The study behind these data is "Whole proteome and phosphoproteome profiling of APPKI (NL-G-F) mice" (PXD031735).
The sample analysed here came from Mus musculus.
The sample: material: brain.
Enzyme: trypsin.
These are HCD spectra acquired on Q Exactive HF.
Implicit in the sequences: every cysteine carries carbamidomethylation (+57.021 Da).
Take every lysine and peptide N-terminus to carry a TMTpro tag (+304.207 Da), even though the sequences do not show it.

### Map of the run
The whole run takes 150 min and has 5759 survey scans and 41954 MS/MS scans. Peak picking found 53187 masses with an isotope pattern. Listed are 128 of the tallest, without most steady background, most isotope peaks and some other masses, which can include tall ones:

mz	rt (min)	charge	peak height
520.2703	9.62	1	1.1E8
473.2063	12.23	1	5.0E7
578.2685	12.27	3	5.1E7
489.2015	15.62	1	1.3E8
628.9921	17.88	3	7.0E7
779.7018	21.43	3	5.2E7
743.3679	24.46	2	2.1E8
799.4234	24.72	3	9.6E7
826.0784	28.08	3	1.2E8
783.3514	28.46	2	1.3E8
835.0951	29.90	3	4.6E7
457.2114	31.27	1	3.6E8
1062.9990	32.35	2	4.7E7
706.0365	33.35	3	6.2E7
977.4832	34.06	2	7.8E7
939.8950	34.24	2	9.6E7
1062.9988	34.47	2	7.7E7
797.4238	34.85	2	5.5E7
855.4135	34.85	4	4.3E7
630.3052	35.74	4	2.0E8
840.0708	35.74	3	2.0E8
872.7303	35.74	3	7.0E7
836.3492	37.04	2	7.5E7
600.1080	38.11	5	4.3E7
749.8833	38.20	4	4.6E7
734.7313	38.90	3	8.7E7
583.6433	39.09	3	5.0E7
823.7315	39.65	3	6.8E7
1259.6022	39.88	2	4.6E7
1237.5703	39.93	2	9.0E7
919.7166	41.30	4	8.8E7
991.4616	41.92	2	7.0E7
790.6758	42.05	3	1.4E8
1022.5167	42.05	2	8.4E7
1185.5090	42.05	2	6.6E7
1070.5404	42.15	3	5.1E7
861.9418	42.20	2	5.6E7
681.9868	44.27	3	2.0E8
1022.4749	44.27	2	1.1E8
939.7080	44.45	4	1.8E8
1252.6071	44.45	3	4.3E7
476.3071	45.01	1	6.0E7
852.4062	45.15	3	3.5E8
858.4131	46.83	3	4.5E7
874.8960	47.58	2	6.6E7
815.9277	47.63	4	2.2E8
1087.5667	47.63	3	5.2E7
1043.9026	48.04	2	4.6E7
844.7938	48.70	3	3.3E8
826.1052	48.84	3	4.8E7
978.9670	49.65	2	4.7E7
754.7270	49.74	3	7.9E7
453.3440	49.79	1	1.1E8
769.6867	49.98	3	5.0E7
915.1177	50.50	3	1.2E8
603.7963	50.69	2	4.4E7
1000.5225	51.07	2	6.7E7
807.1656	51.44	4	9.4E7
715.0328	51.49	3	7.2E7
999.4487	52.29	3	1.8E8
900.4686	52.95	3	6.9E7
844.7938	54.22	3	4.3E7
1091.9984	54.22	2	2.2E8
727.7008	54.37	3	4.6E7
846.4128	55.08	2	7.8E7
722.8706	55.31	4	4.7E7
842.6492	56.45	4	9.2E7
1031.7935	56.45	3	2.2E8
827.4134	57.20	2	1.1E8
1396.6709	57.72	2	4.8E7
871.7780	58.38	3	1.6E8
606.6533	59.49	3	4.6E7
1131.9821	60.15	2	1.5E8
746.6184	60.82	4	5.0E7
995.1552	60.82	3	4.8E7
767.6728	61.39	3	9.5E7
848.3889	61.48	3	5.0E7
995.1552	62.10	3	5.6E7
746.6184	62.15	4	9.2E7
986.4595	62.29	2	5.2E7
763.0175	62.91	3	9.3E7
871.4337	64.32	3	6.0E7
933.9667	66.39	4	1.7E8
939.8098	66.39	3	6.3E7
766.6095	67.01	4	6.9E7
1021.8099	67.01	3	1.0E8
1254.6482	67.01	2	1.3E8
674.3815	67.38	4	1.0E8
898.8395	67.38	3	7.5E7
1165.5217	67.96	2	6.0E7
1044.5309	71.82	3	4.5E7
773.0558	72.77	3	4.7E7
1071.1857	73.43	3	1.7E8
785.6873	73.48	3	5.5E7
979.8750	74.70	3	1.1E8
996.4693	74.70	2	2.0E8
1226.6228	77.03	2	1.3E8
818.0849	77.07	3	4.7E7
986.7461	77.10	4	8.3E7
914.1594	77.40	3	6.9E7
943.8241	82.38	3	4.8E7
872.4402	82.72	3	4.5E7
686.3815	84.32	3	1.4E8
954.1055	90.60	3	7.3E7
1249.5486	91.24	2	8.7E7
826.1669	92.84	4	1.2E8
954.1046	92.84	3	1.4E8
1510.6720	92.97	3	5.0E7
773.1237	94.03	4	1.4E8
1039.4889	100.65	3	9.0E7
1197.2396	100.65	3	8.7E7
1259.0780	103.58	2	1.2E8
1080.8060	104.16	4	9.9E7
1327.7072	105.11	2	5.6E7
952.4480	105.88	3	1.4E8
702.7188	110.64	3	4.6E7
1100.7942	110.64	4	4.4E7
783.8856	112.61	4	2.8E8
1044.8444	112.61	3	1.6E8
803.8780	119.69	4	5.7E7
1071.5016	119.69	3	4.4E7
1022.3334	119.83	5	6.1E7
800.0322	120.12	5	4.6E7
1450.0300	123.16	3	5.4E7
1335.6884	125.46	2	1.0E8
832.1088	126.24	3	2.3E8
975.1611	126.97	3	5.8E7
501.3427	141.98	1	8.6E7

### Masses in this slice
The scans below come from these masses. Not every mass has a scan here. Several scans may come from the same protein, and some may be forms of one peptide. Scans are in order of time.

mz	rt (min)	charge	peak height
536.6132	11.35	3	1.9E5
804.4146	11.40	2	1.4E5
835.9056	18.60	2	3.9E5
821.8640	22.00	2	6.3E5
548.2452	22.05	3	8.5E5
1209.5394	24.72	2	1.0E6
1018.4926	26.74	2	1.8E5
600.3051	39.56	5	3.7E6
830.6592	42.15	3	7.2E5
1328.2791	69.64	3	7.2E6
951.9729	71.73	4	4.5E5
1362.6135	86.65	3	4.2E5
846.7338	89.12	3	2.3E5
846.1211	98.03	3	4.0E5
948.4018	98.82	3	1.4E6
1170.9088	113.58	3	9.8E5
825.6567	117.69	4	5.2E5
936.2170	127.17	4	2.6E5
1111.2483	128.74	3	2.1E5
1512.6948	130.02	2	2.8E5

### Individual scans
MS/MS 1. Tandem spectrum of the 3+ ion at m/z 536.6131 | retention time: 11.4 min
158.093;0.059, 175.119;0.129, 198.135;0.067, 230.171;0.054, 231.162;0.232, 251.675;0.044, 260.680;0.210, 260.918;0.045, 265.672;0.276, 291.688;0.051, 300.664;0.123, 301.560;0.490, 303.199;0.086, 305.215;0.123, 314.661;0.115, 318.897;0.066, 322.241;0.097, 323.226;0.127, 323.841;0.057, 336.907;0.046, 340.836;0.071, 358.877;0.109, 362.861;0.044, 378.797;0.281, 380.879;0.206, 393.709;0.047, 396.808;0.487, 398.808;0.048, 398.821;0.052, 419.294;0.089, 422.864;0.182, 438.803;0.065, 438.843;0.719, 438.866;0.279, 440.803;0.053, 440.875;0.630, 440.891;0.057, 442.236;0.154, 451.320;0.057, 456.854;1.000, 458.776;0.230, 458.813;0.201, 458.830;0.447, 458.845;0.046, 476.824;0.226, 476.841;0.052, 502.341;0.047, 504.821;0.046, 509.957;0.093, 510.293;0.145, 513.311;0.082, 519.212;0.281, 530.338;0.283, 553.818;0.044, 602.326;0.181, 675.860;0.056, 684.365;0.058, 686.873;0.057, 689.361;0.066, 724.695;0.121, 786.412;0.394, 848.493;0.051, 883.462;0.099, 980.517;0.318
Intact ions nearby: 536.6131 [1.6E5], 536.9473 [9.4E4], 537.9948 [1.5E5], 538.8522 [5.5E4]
Marked peaks: [(786.412, "y7"), (980.517, "y9"), (530.338, "b2-H3PO4"), (265.672, "b2-H3PO4(2+)"), (231.162, "b1(2+)"), (602.326, "y5"), (442.236, "y8(2+)"), (175.119, "y1"), (305.215, "tag ion"), (314.661, "b2(2+)"), (883.462, "y8"), (689.361, "y6"), (158.093, "y1-NH3"), (393.709, "y7(2+)"), (553.818, "b8-H3PO4(2+)")]
Sequence: RS[Phospho]PPPSPTTQR
Match probability: 0.99
Other contenders: none close

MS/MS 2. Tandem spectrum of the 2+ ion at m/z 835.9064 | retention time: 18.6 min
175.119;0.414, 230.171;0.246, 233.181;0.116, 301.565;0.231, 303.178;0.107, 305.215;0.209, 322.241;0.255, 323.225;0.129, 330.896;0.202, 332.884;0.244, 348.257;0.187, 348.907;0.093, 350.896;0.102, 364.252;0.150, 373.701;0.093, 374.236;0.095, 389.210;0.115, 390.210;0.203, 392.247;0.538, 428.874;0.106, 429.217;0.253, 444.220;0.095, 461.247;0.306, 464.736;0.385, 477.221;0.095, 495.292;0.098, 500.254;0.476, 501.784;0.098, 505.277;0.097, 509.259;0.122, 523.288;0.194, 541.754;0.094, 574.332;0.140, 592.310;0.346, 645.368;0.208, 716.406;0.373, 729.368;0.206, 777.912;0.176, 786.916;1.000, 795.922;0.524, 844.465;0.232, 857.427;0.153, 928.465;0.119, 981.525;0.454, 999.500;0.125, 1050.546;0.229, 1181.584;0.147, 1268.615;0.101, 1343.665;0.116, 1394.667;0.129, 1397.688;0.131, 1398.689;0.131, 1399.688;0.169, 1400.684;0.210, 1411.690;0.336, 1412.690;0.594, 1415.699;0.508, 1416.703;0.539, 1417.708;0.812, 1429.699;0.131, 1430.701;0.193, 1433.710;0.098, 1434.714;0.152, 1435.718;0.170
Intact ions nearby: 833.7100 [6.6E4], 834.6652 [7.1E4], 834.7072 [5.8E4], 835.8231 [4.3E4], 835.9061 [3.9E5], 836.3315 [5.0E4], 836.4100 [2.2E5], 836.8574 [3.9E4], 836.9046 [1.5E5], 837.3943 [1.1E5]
Marked peaks: [(786.916, "prec-H3PO4(2+)"), (392.247, "b1"), (500.254, "b7-H3PO4(2+)"), (981.525, "y9"), (175.119, "y1"), (464.736, "b6-H3PO4(2+)"), (716.406, "y7"), (592.310, "b3-H3PO4"), (461.247, "y4"), (844.465, "y8"), (1050.546, "y10-H3PO4"), (305.215, "tag ion"), (645.368, "y6"), (729.368, "b4-H3PO4"), (390.210, "y3"), (523.288, "b2"), (857.427, "b5-H3PO4"), (364.252, "a1"), (1181.584, "y11-H3PO4"), (574.332, "y5"), (999.500, "b7-H3PO4"), (928.465, "b6-H3PO4"), (303.178, "y2"), (495.292, "a2"), (505.277, "b2-H2O"), (444.220, "y4-NH3")]
Sequence: SMS[Phospho]HQAAIASQR
Match probability: 0.99
Other contenders: none close

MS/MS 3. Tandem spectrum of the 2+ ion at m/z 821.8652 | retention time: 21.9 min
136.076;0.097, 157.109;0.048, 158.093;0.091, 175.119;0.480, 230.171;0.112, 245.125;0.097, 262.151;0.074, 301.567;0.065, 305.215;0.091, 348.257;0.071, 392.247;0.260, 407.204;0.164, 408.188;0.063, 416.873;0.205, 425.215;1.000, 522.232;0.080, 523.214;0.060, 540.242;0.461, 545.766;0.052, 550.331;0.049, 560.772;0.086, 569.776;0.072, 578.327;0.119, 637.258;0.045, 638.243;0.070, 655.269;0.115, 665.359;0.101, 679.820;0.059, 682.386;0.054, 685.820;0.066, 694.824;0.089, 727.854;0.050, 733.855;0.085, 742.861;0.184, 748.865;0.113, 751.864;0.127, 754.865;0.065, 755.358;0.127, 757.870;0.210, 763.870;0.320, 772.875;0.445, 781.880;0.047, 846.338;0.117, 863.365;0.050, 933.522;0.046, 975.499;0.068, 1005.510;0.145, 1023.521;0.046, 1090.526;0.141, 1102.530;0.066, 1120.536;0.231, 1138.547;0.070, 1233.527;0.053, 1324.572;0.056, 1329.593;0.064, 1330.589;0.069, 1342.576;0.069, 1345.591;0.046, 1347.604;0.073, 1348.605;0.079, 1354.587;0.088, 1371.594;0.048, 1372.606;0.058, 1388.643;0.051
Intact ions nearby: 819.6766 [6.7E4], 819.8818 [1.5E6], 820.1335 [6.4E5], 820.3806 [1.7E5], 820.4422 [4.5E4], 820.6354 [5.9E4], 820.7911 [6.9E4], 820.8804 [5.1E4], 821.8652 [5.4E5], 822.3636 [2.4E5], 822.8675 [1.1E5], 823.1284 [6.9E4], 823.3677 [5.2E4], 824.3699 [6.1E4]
Marked peaks: [(425.215, "y3"), (175.119, "y1"), (540.242, "y4"), (772.875, "prec-H3PO4(2+)"), (392.247, "b1"), (1120.536, "b7-H3PO4"), (407.204, "y3-H2O"), (1005.510, "b6-H3PO4"), (578.327, "b2"), (655.269, "y5"), (665.359, "b3"), (136.076, "Imm-Y"), (245.125, "y2-NH3"), (305.215, "tag ion"), (158.093, "y1-NH3"), (560.772, "b7-H3PO4(2+)"), (522.232, "y4-H2O"), (262.151, "y2"), (638.243, "y5-NH3"), (685.820, "b9-H3PO4(2+)"), (408.188, "y3-NH3"), (523.214, "y4-NH3"), (550.331, "a2"), (157.109, "y1-H2O"), (637.258, "y5-H2O")]
Sequence: SWSS[Phospho]RDDYSR
Match probability: 0.90
Other contenders: SWS[Phospho]SRDDYSR (prob. 0.10)
The doubt is over which residue is modified.

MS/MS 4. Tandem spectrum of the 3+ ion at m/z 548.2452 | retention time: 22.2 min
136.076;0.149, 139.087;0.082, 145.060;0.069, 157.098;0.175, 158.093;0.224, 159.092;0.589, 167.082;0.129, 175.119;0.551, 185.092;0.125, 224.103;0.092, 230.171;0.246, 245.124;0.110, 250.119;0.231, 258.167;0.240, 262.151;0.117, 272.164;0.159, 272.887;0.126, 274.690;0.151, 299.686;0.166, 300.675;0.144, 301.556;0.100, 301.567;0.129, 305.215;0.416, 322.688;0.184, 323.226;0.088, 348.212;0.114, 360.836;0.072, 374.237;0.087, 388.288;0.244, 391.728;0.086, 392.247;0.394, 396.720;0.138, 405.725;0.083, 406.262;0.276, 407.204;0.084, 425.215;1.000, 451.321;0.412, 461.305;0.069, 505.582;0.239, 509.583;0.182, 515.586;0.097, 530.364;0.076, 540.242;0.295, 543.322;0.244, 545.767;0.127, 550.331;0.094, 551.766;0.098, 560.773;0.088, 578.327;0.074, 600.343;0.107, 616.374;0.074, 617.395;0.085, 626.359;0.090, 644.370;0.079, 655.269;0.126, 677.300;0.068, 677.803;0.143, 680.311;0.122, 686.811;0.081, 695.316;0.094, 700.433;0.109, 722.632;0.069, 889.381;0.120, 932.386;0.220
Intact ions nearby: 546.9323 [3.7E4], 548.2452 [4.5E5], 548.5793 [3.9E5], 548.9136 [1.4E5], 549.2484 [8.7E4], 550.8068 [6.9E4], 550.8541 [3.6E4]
Same neutral mass as scan 3, in a different charge state and at about the same time. A modification may sit on another residue here, which would move the fragments between the two sites. Recurring here: that scan's b1, b2, y1, y2, y3, y4 and y5.
Marked peaks: [(425.215, "y3"), (159.092, "Imm-W"), (175.119, "y1"), (305.215, "tag ion"), (392.247, "b1"), (540.242, "y4"), (158.093, "y1-NH3"), (136.076, "Imm-Y"), (655.269, "y5"), (262.151, "y2"), (245.124, "y2-NH3"), (515.586, "prec-H3PO4(3+)"), (550.331, "a2"), (560.773, "b7-H3PO4(2+)"), (407.204, "y3-H2O"), (578.327, "b2")]
Sequence: SWS[Phospho]SRDDYSR
Match probability: 0.55
Other contenders: SWSS[Phospho]RDDYSR (prob. 0.45)
The doubt is over which residue is modified.

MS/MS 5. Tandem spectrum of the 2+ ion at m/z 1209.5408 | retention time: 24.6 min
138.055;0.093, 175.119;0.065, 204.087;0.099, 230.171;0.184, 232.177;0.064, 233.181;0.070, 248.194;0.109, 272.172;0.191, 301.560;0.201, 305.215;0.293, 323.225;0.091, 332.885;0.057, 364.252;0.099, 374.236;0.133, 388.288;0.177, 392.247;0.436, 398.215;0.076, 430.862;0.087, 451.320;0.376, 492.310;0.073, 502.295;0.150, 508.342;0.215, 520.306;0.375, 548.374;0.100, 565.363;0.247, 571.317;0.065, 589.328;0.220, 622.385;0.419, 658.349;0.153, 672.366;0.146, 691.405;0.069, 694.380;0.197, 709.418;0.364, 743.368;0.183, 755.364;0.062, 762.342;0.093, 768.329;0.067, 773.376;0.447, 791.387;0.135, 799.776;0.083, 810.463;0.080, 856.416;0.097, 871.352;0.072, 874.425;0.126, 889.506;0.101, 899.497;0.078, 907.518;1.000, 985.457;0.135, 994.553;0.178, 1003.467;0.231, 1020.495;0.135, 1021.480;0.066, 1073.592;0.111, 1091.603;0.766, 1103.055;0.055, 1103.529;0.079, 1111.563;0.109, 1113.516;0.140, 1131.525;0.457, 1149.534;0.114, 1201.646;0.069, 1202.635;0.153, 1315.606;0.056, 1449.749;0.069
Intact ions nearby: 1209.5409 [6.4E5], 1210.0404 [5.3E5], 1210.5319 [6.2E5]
Marked peaks: [(907.518, "y7"), (1091.603, "y9"), (392.247, "b1"), (622.385, "y4"), (451.320, "y1"), (520.306, "b2"), (709.418, "y5"), (305.215, "tag ion"), (565.363, "y3"), (589.328, "b3-H3PO4"), (508.342, "y2"), (994.553, "y8"), (1202.635, "y10-NH3"), (502.295, "b2-H2O"), (1073.592, "y9-H2O"), (889.506, "y7-H2O"), (364.252, "a1"), (810.463, "y6"), (492.310, "a2"), (871.352, "b5-H3PO4"), (691.405, "y5-H2O"), (1449.749, "y12"), (1201.646, "y10-H2O")]
Sequence: SQS[Phospho]S[Phospho]DTEQPSPTSGGGK
Match probability: 0.45
Other contenders: SQS[Phospho]SDT[Phospho]EQPSPTSGGGK (prob. 0.35); SQSS[Phospho]DT[Phospho]EQPSPTSGGGK (prob. 0.10); SQS[Phospho]SDTEQPS[Phospho]PTSGGGK (prob. 0.05)
The doubt is over which residue is modified.

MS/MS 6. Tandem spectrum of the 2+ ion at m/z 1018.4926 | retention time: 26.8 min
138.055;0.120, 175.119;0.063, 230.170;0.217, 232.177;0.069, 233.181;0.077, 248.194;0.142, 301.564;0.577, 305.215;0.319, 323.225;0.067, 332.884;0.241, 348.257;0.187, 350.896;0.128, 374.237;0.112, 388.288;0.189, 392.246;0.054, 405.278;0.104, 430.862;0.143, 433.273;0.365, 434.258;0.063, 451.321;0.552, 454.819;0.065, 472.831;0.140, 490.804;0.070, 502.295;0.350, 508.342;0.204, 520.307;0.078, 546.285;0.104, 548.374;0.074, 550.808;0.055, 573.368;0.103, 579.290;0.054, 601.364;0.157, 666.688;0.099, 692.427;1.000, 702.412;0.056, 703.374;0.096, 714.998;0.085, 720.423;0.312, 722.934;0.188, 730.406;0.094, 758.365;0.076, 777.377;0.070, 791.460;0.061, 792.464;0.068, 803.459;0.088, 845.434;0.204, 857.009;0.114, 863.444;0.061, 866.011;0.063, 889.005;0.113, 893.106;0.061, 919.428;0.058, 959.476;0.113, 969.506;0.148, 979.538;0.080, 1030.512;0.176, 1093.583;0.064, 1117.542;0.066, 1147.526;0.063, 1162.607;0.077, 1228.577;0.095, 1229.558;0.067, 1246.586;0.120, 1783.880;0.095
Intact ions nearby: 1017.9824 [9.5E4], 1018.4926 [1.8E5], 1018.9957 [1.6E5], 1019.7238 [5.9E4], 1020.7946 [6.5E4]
Marked peaks: [(692.427, "y4"), (451.321, "y1"), (433.273, "b1"), (502.295, "b2-H3PO4"), (305.215, "tag ion"), (845.434, "b5-H3PO4"), (508.342, "y2"), (1030.512, "b7-H3PO4"), (601.364, "b3-H3PO4"), (969.506, "prec-H3PO4(2+)"), (1246.586, "b9-H3PO4"), (959.476, "b6-H3PO4"), (405.278, "a1"), (730.406, "b4-H3PO4"), (803.459, "y5-H2O"), (979.538, "y7"), (1117.542, "b8-H3PO4"), (1093.583, "y8")]
Sequence: QS[Phospho]VEDNASEPSGK
Match probability: 0.99
Other contenders: none close

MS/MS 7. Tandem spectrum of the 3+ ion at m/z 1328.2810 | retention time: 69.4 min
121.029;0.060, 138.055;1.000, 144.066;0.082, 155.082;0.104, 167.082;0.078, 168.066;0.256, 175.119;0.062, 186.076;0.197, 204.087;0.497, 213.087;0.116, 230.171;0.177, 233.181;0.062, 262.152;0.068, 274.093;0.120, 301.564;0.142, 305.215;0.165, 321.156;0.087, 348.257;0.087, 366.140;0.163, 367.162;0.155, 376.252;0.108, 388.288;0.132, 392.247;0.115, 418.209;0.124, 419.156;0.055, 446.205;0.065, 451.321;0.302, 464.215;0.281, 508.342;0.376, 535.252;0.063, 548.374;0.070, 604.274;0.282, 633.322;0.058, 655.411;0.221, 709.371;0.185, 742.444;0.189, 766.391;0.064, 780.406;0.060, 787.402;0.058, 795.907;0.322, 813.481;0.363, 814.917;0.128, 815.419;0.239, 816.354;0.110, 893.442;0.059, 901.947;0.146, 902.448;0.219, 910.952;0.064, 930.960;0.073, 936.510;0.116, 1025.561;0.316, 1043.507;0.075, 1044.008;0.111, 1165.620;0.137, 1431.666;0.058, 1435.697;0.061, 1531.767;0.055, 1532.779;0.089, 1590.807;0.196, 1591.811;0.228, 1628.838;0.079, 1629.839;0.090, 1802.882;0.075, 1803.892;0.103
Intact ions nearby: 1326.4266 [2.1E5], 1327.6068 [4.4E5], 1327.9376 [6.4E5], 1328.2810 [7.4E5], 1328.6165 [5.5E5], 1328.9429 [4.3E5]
Marked peaks: [(508.342, "y2"), (813.481, "y5"), (795.907, "b14-H3PO4(2+)"), (1025.561, "y7"), (451.321, "y1"), (464.215, "internal-PPGPD"), (815.419, "y14-H3PO4(2+) M+1"), (1591.811, "b14-H3PO4 M+1"), (655.411, "y3"), (902.448, "b16-H3PO4(2+) M+1"), (1590.807, "b14-H3PO4"), (742.444, "y4"), (709.371, "b4"), (305.215, "tag ion"), (367.162, "internal-PDGP"), (901.947, "b16-H3PO4(2+)"), (1165.620, "y9-H3PO4"), (814.917, "y14-H3PO4(2+)"), (936.510, "b6"), (392.247, "b1"), (1044.008, "b19-H3PO4(2+) M+1"), (1803.892, "b16-H3PO4 M+1"), (1629.839, "y14-H3PO4 M+1"), (1532.779, "y13-H3PO4 M+1"), (1628.838, "y14-H3PO4"), (1043.507, "b19-H3PO4(2+)"), (1802.882, "b16-H3PO4"), (766.391, "y13-H3PO4(2+)"), (535.252, "internal-PPGPDA"), (780.406, "b5"), (1531.767, "y13-H3PO4")]
Sequence: SSTEARPGTSTAGT[Phospho]PDGPEAPPGPDAS[Phospho]PDASFGK at M+2
Match probability: 0.70
Other contenders: SSTEARPGTS[Phospho]TAGTPDGPEAPPGPDAS[Phospho]PDASFGK at M+2 (prob. 0.05); SSTEARPGTST[Phospho]AGTPDGPEAPPGPDAS[Phospho]PDASFGK at M+2 (prob. 0.05); SSTEARPGT[Phospho]STAGTPDGPEAPPGPDAS[Phospho]PDASFGK at M+2 (prob. 0.05)
The doubt is over which residue is modified.

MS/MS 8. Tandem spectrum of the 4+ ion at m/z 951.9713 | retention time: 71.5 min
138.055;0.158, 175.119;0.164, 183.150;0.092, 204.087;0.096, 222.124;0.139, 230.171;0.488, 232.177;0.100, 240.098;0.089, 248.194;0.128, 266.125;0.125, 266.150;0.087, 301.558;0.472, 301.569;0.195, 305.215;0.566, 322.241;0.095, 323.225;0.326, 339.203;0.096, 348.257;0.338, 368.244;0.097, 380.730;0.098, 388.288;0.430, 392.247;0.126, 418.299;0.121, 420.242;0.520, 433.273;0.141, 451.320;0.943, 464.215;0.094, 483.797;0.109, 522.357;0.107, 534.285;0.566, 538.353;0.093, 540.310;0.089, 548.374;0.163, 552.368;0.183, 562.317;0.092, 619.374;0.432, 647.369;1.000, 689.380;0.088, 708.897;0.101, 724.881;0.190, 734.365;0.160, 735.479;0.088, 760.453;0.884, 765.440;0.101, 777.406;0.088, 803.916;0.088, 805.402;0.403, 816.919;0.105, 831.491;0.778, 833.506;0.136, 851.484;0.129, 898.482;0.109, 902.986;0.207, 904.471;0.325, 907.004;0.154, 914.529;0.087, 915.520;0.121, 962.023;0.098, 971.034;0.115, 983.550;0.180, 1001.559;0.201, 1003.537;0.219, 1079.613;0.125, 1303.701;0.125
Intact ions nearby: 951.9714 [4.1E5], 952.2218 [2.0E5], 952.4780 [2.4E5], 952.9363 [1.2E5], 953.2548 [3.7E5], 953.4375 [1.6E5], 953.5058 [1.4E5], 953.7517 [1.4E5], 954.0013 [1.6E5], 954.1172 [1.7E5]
Marked peaks: [(647.369, "b3"), (451.320, "y1"), (760.453, "b4"), (831.491, "b5"), (305.215, "tag ion"), (534.285, "b2"), (420.242, "b1"), (619.374, "a3"), (1001.559, "b7-H3PO4"), (851.484, "y13-H3PO4(2+)"), (392.247, "a1"), (1079.613, "y7-H3PO4"), (266.125, "internal-HQ"), (1303.701, "y9-H3PO4"), (915.520, "b6-NH3"), (765.440, "y11-H3PO4(2+)"), (708.897, "y10-H3PO4(2+)"), (368.244, "y3(2+)"), (540.310, "y7-H3PO4(2+)"), (735.479, "y3"), (914.529, "b6-H2O")]
Sequence: DNIIATS[Phospho]PVDSNHQQATLLSHTSSS[Phospho]QRK at M+1
Match probability: 0.35
Other contenders: DNIIATS[Phospho]PVDSNHQQATLLSHTS[Phospho]SSQRK at M+1 (prob. 0.15); DNIIATS[Phospho]PVDSNHQQATLLSHT[Phospho]SSSQRK at M+1 (prob. 0.10); DNIIATS[Phospho]PVDSNHQQATLLSHTSS[Phospho]SQRK at M+1 (prob. 0.05)
The doubt is over which residue is modified.

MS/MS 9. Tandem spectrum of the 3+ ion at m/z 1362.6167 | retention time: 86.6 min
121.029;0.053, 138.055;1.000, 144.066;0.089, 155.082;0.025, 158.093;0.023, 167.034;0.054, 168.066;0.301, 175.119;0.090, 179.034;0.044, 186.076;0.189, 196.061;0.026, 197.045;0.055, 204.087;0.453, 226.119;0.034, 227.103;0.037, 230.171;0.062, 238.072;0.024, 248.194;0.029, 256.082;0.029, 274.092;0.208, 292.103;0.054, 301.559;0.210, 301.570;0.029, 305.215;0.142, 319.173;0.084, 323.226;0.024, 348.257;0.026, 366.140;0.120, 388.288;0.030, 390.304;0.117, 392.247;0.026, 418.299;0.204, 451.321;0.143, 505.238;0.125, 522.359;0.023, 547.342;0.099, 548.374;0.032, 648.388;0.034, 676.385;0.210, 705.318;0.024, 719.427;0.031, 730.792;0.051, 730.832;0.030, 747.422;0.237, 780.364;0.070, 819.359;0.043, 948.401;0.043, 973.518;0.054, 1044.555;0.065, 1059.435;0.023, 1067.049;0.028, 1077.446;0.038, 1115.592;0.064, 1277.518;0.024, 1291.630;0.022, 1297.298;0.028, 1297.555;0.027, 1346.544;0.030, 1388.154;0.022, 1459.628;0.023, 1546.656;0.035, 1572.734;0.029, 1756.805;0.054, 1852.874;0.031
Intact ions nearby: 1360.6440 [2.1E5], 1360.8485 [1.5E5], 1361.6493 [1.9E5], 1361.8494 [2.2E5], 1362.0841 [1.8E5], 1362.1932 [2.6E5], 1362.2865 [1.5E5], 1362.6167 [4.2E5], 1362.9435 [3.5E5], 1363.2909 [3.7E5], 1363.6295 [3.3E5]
Marked peaks: [(747.422, "b4"), (676.385, "b3"), (418.299, "b1"), (305.215, "tag ion"), (505.238, "y5"), (390.304, "a1"), (547.342, "b2"), (175.119, "y1"), (319.173, "y3"), (1044.555, "b7"), (1115.592, "b8"), (1756.805, "y17-H3PO4"), (973.518, "b6"), (819.359, "y8"), (948.401, "y9"), (1077.446, "y10"), (1546.656, "y15-H3PO4"), (648.388, "a3"), (719.427, "a4"), (1346.544, "y13-H3PO4"), (1067.049, "b18-H3PO4(2+)"), (705.318, "y7"), (1277.518, "y12"), (1059.435, "y10-H2O"), (158.093, "y1-NH3"), (1459.628, "y14-H3PO4")]
Sequence: IEEAPEAAPQPSQARPSS[Phospho]PISLS[Phospho]AEEENAEGEGSR at M+1
Match probability: 0.70
Other contenders: IEEAPEAAPQPS[Phospho]QARPSSPISLS[Phospho]AEEENAEGEGSR at M+1 (prob. 0.10); IEEAPEAAPQPSQARPS[Phospho]SPISLS[Phospho]AEEENAEGEGSR at M+1 (prob. 0.10)
The doubt is over which residue is modified.

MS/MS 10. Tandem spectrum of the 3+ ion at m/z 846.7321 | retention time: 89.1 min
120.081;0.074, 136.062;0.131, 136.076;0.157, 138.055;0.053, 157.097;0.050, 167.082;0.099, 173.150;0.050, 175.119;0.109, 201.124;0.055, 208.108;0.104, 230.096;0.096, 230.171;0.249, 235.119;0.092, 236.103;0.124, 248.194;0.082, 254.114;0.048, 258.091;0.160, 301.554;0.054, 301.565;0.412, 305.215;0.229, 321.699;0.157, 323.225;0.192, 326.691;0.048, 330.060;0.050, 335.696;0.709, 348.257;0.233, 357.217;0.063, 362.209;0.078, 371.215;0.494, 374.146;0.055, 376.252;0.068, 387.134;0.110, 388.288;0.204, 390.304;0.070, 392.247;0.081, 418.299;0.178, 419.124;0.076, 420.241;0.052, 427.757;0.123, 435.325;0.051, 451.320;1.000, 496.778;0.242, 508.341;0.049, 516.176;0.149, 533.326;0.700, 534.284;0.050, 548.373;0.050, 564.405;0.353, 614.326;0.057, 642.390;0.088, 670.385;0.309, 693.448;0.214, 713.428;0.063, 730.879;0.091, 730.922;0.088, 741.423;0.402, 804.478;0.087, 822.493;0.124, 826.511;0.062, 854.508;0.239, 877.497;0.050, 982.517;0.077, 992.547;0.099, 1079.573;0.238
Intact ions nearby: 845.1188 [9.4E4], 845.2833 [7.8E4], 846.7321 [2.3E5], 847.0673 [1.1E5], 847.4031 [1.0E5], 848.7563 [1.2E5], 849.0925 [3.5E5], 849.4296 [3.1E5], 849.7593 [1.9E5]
Marked peaks: [(451.320, "y1"), (335.696, "b3(2+)"), (533.326, "b2"), (371.215, "b4(2+)"), (741.423, "b4"), (564.405, "y2"), (670.385, "b3"), (854.508, "b5"), (1079.573, "y6"), (305.215, "tag ion"), (693.448, "y3"), (418.299, "b1"), (258.091, "internal-PC"), (516.176, "internal-PCEE"), (822.493, "y4"), (427.757, "b5(2+)"), (387.134, "internal-PCE"), (230.096, "internal-PC-CO"), (642.390, "a3"), (804.478, "y4-H2O"), (362.209, "b4-H2O(2+)"), (982.517, "y5"), (419.124, "internal-CEE"), (390.304, "a1"), (713.428, "a4"), (826.511, "a5"), (201.124, "internal-LS"), (326.691, "b3-H2O(2+)")]
Sequence: LDHALSS[Phospho]PSS[Phospho]PCEEIK
Match probability: 0.45
Other contenders: LDHALS[Phospho]S[Phospho]PSSPCEEIK (prob. 0.15); LDHALSS[Phospho]PS[Phospho]SPCEEIK (prob. 0.15); LDHALS[Phospho]SPSS[Phospho]PCEEIK (prob. 0.10)
The doubt is over which residue is modified.

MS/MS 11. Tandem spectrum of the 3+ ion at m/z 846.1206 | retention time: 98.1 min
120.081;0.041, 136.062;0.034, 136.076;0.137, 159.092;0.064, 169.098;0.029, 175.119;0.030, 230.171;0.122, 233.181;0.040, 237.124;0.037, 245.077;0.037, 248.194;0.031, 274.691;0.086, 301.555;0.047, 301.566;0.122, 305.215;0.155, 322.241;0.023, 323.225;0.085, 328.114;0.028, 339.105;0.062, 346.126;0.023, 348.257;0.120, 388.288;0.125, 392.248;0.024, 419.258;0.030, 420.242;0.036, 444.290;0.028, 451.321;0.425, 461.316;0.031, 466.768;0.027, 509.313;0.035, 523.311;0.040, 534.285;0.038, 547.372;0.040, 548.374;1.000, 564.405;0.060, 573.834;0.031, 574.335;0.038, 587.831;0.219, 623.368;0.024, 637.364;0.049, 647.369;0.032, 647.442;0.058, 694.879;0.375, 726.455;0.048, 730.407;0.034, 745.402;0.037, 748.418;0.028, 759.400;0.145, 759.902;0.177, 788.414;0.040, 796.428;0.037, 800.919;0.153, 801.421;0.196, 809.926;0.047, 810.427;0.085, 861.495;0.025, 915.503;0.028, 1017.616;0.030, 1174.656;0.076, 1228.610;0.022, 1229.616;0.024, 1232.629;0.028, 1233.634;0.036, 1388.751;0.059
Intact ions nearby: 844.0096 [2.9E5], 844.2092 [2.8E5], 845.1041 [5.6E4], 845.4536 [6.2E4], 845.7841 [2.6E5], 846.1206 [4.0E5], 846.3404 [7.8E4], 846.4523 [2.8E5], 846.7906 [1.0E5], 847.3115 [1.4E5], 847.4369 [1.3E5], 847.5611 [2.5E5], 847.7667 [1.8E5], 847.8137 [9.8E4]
Marked peaks: no assignments
Sequence: unassigned

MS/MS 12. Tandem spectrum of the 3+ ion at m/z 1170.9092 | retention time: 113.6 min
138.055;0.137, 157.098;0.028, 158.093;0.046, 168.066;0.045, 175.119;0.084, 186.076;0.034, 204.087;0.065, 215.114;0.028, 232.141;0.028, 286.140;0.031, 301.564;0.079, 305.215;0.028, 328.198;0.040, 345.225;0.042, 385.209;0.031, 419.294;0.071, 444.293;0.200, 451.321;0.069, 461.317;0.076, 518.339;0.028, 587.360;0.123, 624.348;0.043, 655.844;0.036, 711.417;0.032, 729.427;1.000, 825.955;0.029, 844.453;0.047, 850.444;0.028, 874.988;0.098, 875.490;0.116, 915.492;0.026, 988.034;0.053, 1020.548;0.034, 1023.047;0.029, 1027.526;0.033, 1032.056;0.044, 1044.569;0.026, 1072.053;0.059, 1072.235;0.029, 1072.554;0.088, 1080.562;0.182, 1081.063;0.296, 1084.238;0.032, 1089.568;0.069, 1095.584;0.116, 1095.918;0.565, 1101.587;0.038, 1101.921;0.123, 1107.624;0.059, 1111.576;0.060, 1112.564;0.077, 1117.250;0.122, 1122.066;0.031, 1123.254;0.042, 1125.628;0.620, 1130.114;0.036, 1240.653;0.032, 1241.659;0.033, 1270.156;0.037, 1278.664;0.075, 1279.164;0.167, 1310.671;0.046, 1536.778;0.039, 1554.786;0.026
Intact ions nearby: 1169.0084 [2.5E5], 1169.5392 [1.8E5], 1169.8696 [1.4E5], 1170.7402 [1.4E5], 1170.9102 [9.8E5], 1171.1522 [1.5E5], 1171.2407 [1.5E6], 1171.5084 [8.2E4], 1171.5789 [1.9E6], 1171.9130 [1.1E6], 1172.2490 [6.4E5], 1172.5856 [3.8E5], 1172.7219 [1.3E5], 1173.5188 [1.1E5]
Marked peaks: [(729.427, "y7"), (1125.628, "y11"), (444.293, "y4"), (587.360, "b3-H2O"), (875.490, "y17(2+) M+1"), (874.988, "y17(2+)"), (175.119, "y1"), (461.317, "b1"), (1107.624, "y11-H2O"), (988.034, "y19(2+)"), (844.453, "y8"), (158.093, "y1-NH3"), (345.225, "y3"), (328.198, "y3-NH3"), (1241.659, "y12 M+1"), (1240.653, "y12"), (711.417, "y7-H2O"), (286.140, "internal-EVG"), (385.209, "internal-GVEV"), (157.098, "internal-VG"), (215.114, "y2-NH3"), (232.141, "y2"), (305.215, "tag ion"), (518.339, "b2"), (915.492, "y9")]
Sequence: RGSM[Oxidation]NNEM[Oxidation]LS[Phospho]PEVGPVRDPLADGVEVLGR
Match probability: 0.50
Other contenders: RGS[Phospho]M[Oxidation]NNEM[Oxidation]LSPEVGPVRDPLADGVEVLGR (prob. 0.40)
The doubt is over which residue is modified.

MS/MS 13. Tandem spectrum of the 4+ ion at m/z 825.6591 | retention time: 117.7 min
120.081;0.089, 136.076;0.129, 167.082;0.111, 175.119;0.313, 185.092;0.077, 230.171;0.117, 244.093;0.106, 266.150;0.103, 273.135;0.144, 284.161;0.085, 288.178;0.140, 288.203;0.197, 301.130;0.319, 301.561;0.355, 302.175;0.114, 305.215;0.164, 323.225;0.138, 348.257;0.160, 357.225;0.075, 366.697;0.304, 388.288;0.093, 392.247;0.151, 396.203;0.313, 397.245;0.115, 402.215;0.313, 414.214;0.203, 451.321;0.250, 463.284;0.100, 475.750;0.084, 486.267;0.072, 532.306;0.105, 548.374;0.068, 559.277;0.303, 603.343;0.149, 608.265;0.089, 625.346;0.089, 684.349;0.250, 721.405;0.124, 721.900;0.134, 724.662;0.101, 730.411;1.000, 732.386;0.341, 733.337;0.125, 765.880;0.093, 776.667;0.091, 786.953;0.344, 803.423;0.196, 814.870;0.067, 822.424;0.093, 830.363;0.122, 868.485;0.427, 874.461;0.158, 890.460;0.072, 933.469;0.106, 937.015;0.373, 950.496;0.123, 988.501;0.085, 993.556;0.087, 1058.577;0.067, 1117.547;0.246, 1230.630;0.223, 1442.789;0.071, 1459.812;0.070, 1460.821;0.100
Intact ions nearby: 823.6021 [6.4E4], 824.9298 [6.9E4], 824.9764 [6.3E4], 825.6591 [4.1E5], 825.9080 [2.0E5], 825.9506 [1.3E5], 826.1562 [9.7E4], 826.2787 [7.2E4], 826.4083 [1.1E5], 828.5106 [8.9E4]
Marked peaks: [(730.411, "y14-H3PO4(2+)"), (868.485, "y16-H3PO4(2+)"), (937.015, "y17-H3PO4(2+)"), (786.953, "y15-H3PO4(2+)"), (732.386, "b5-H3PO4"), (301.130, "internal-HY"), (175.119, "y1"), (684.349, "b11-H3PO4(2+)"), (1117.547, "b9-H3PO4"), (1230.630, "b10-H3PO4"), (414.214, "internal-IHY"), (288.203, "y2"), (803.423, "b6-H3PO4"), (305.215, "tag ion"), (874.461, "b7-H3PO4"), (392.247, "b1"), (603.343, "b4-H3PO4"), (273.135, "internal-HY-CO"), (136.076, "Imm-Y"), (733.337, "b11(2+)"), (950.496, "y9-H3PO4"), (830.363, "b5"), (397.245, "internal-IPSV"), (167.082, "internal-PS-H2O"), (244.093, "internal-NE"), (532.306, "b3-H3PO4"), (266.150, "internal-PSV-H2O"), (1460.821, "y14-H3PO4 M+1"), (463.284, "b2"), (765.880, "b12-H3PO4(2+)"), (822.424, "b13-H3PO4(2+)"), (993.556, "y18-H3PO4(2+)"), (284.161, "internal-PSV"), (988.501, "b8-H3PO4"), (475.750, "y9-H3PO4(2+)"), (185.092, "internal-PS"), (357.225, "y3-H3PO4"), (486.267, "y4-H3PO4"), (1459.812, "y14-H3PO4"), (814.870, "b12(2+)")]
Sequence: SAS[Phospho]AEAANEIHYIPSVLIGGHGRES[Phospho]LR at M+1
Match probability: 0.98
Other contenders: none close

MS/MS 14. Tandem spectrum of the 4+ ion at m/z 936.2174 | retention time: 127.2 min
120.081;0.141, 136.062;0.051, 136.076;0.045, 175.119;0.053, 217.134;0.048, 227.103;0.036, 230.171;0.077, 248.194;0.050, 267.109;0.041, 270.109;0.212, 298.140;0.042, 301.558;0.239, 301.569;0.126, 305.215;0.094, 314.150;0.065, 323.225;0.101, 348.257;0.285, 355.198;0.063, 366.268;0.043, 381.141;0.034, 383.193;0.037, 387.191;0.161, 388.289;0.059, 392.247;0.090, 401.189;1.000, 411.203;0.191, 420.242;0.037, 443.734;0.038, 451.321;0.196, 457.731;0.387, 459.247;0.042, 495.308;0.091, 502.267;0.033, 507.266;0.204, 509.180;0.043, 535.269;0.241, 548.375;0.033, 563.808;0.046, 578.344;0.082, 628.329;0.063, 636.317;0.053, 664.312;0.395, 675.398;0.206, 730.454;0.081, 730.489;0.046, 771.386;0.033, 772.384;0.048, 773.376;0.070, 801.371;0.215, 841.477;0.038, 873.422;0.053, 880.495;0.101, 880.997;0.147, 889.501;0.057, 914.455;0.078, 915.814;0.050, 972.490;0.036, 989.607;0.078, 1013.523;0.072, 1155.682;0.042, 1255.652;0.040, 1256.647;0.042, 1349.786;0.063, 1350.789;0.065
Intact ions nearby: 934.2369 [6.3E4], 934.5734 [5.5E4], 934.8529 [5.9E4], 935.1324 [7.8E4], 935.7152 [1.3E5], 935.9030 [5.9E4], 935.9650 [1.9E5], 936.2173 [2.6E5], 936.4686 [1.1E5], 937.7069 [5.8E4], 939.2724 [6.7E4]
Marked peaks: [(401.189, "b4(2+)"), (664.312, "b3"), (457.731, "b5(2+)"), (535.269, "b2"), (801.371, "b4"), (270.109, "internal-PGD"), (675.398, "y10-H3PO4(2+)"), (507.266, "b6(2+)"), (451.321, "y1"), (120.081, "Imm-F"), (305.215, "tag ion"), (495.308, "y6(2+)"), (392.247, "a1"), (578.344, "y8-H3PO4(2+)"), (914.455, "b5"), (989.607, "y6"), (1013.523, "b6"), (773.376, "a4"), (1350.789, "y10-H3PO4 M+1"), (1349.786, "y10-H3PO4"), (628.329, "b8(2+)"), (636.317, "a3"), (563.808, "b7(2+)"), (509.180, "internal-PPFS[Phospho]"), (1256.647, "b8 M+1"), (1155.682, "y8-H3PO4"), (267.109, "internal-EH"), (1255.652, "b8"), (383.193, "internal-PGDL"), (420.242, "b1"), (227.103, "internal-EP")]
Sequence: DDEHIVLEPGDLFPPFS[Phospho]PPPS[Phospho]PRGEVK at M+2
Match probability: 0.90
Other contenders: none close

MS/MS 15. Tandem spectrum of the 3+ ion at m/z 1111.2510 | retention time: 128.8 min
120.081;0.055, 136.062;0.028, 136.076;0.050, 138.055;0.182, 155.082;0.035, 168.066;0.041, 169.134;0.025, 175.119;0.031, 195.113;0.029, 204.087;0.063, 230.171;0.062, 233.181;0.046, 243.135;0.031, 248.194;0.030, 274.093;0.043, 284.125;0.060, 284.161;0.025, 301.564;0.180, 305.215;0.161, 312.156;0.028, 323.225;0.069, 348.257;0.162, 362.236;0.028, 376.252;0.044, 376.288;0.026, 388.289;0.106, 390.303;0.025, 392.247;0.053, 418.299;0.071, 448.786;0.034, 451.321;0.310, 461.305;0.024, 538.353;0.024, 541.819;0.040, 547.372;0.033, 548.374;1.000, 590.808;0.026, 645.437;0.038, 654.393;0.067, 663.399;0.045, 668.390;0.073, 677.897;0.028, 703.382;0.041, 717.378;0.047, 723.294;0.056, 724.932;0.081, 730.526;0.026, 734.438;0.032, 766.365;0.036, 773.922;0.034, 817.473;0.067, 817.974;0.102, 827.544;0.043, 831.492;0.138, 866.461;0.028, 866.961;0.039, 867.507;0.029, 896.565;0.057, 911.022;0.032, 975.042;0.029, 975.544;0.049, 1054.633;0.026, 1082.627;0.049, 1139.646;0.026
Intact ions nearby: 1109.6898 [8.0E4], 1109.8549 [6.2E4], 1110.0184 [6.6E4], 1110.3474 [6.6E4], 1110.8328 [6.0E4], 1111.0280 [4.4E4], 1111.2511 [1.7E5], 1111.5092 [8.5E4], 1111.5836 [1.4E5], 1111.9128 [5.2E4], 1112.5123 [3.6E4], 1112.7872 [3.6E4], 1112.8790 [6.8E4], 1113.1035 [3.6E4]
Marked peaks: [(548.374, "y2"), (451.321, "y1"), (305.215, "tag ion"), (831.492, "y5"), (418.299, "b1"), (323.225, "b3(2+)"), (284.125, "internal-EGP"), (717.378, "b11-H3PO4(2+)"), (663.399, "y3"), (827.544, "b5-H3PO4"), (866.961, "b14-H3PO4(2+) M+1"), (645.437, "b3"), (766.365, "b11(2+)"), (155.082, "internal-GP"), (773.922, "b12-H3PO4(2+)"), (734.438, "y4"), (243.135, "internal-EL"), (866.461, "b14-H3PO4(2+)"), (590.808, "b8-H3PO4(2+)"), (390.303, "a1")]
Sequence: IARLS[Phospho]S[Phospho]GEGPVLANVSELELPADPK at M+1
Match probability: 0.98
Other contenders: none close

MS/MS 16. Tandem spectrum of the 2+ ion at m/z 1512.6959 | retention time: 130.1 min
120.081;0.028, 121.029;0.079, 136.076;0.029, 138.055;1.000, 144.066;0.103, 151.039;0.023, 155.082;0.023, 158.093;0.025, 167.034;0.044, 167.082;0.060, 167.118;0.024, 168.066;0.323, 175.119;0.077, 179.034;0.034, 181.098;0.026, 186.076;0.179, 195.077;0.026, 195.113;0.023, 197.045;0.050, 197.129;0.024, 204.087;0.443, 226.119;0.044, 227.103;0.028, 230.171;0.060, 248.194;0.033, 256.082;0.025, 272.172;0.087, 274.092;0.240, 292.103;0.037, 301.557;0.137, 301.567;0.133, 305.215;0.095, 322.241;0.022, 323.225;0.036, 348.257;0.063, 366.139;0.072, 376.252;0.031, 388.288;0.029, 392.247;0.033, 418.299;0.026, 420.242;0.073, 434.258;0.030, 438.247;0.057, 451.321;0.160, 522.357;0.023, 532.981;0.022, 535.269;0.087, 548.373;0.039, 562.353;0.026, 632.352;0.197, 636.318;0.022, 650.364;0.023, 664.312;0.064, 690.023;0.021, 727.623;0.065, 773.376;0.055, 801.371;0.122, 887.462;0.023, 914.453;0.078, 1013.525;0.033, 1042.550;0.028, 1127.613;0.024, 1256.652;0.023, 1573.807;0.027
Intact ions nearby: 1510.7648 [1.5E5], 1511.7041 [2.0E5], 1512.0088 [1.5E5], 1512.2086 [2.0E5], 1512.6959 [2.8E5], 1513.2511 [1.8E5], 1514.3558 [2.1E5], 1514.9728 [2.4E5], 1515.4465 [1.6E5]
Marked peaks: [(632.352, "y6-H3PO4"), (801.371, "b4"), (305.215, "tag ion"), (535.269, "b2"), (272.172, "y2"), (914.453, "b5"), (175.119, "y1"), (420.242, "b1"), (664.312, "b3"), (438.247, "y4-H3PO4"), (773.376, "a4"), (1013.525, "b6"), (392.247, "a1"), (120.081, "Imm-F"), (158.093, "y1-NH3"), (636.318, "a3")]
Sequence: DDEHIVLEPGDLFPPFS[Phospho]PPPS[Phospho]PR at M+2
Match probability: 0.90
Other contenders: none close

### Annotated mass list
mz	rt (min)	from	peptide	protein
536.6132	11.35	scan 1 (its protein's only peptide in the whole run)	RS[Phospho]PPPSPTTQR	Dnm3 (rests on one peptide)
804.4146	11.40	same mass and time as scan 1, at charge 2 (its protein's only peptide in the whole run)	RS[Phospho]PPPSPTTQR	Dnm3 (rests on one peptide)
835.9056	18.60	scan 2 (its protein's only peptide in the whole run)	SMS[Phospho]HQAAIASQR	Vps26b (rests on one peptide)
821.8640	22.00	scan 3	SWSS[Phospho]RDDYSR (site uncertain)	Eif4b
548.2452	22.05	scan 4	SWS[Phospho]SRDDYSR (site uncertain)	Eif4b
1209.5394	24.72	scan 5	SQS[Phospho]S[Phospho]DTEQPSPTSGGGK (site uncertain)	Eif4b
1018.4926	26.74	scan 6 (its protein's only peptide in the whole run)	QS[Phospho]VEDNASEPSGK	Mocs2 (rests on one peptide)
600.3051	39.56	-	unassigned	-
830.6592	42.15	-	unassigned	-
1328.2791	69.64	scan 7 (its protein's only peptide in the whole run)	SSTEARPGTSTAGT[Phospho]PDGPEAPPGPDAS[Phospho]PDASFGK at M+2 (site uncertain)	Pitpnm1 (rests on one peptide)
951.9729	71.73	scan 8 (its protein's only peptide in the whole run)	DNIIATS[Phospho]PVDSNHQQATLLSHTSSS[Phospho]QRK at M+1 (only a guess)	Astn1, if the peptide is right (rests on one peptide)
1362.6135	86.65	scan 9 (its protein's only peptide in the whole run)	IEEAPEAAPQPSQARPSS[Phospho]PISLS[Phospho]AEEENAEGEGSR at M+1 (site uncertain)	Smarcad1 (rests on one peptide)
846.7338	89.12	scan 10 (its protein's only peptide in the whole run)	LDHALSS[Phospho]PSS[Phospho]PCEEIK (site uncertain)	Phyhipl (rests on one peptide)
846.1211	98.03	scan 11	unassigned	-
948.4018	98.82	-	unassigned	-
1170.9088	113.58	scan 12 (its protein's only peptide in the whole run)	RGSM[Oxidation]NNEM[Oxidation]LS[Phospho]PEVGPVRDPLADGVEVLGR (site uncertain)	Pitpnm1 (rests on one peptide)
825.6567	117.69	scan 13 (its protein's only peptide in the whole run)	SAS[Phospho]AEAANEIHYIPSVLIGGHGRES[Phospho]LR at M+1	Astn1 (rests on one peptide)
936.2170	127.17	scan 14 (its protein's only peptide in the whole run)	DDEHIVLEPGDLFPPFS[Phospho]PPPS[Phospho]PRGEVK at M+2	Tmem94 (rests on one peptide)
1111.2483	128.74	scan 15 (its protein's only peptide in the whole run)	IARLS[Phospho]S[Phospho]GEGPVLANVSELELPADPK at M+1	Fgfr3 (rests on one peptide)
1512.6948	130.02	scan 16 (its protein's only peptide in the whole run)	DDEHIVLEPGDLFPPFS[Phospho]PPPS[Phospho]PR at M+2	Tmem94 (rests on one peptide)

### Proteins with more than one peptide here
- Scans 3, 4 and 5: 2 peptides of Eukaryotic translation initiation factor 4B (Eif4b, Q8BGD9). These scans cover residues 309-318 and 495-511 of its 611 residues.
- Scans 7 and 12: 2 peptides of Membrane-associated phosphatidylinositol transfer protein 1 (Pitpnm1, O35954). These scans cover residues 274-307 and 591-619 of its 1243 residues.
- Scans 14 and 16: 2 peptides of Transmembrane protein 94 (Tmem94, Q7TSH8). These scans cover residues 205-231 of its 1360 residues.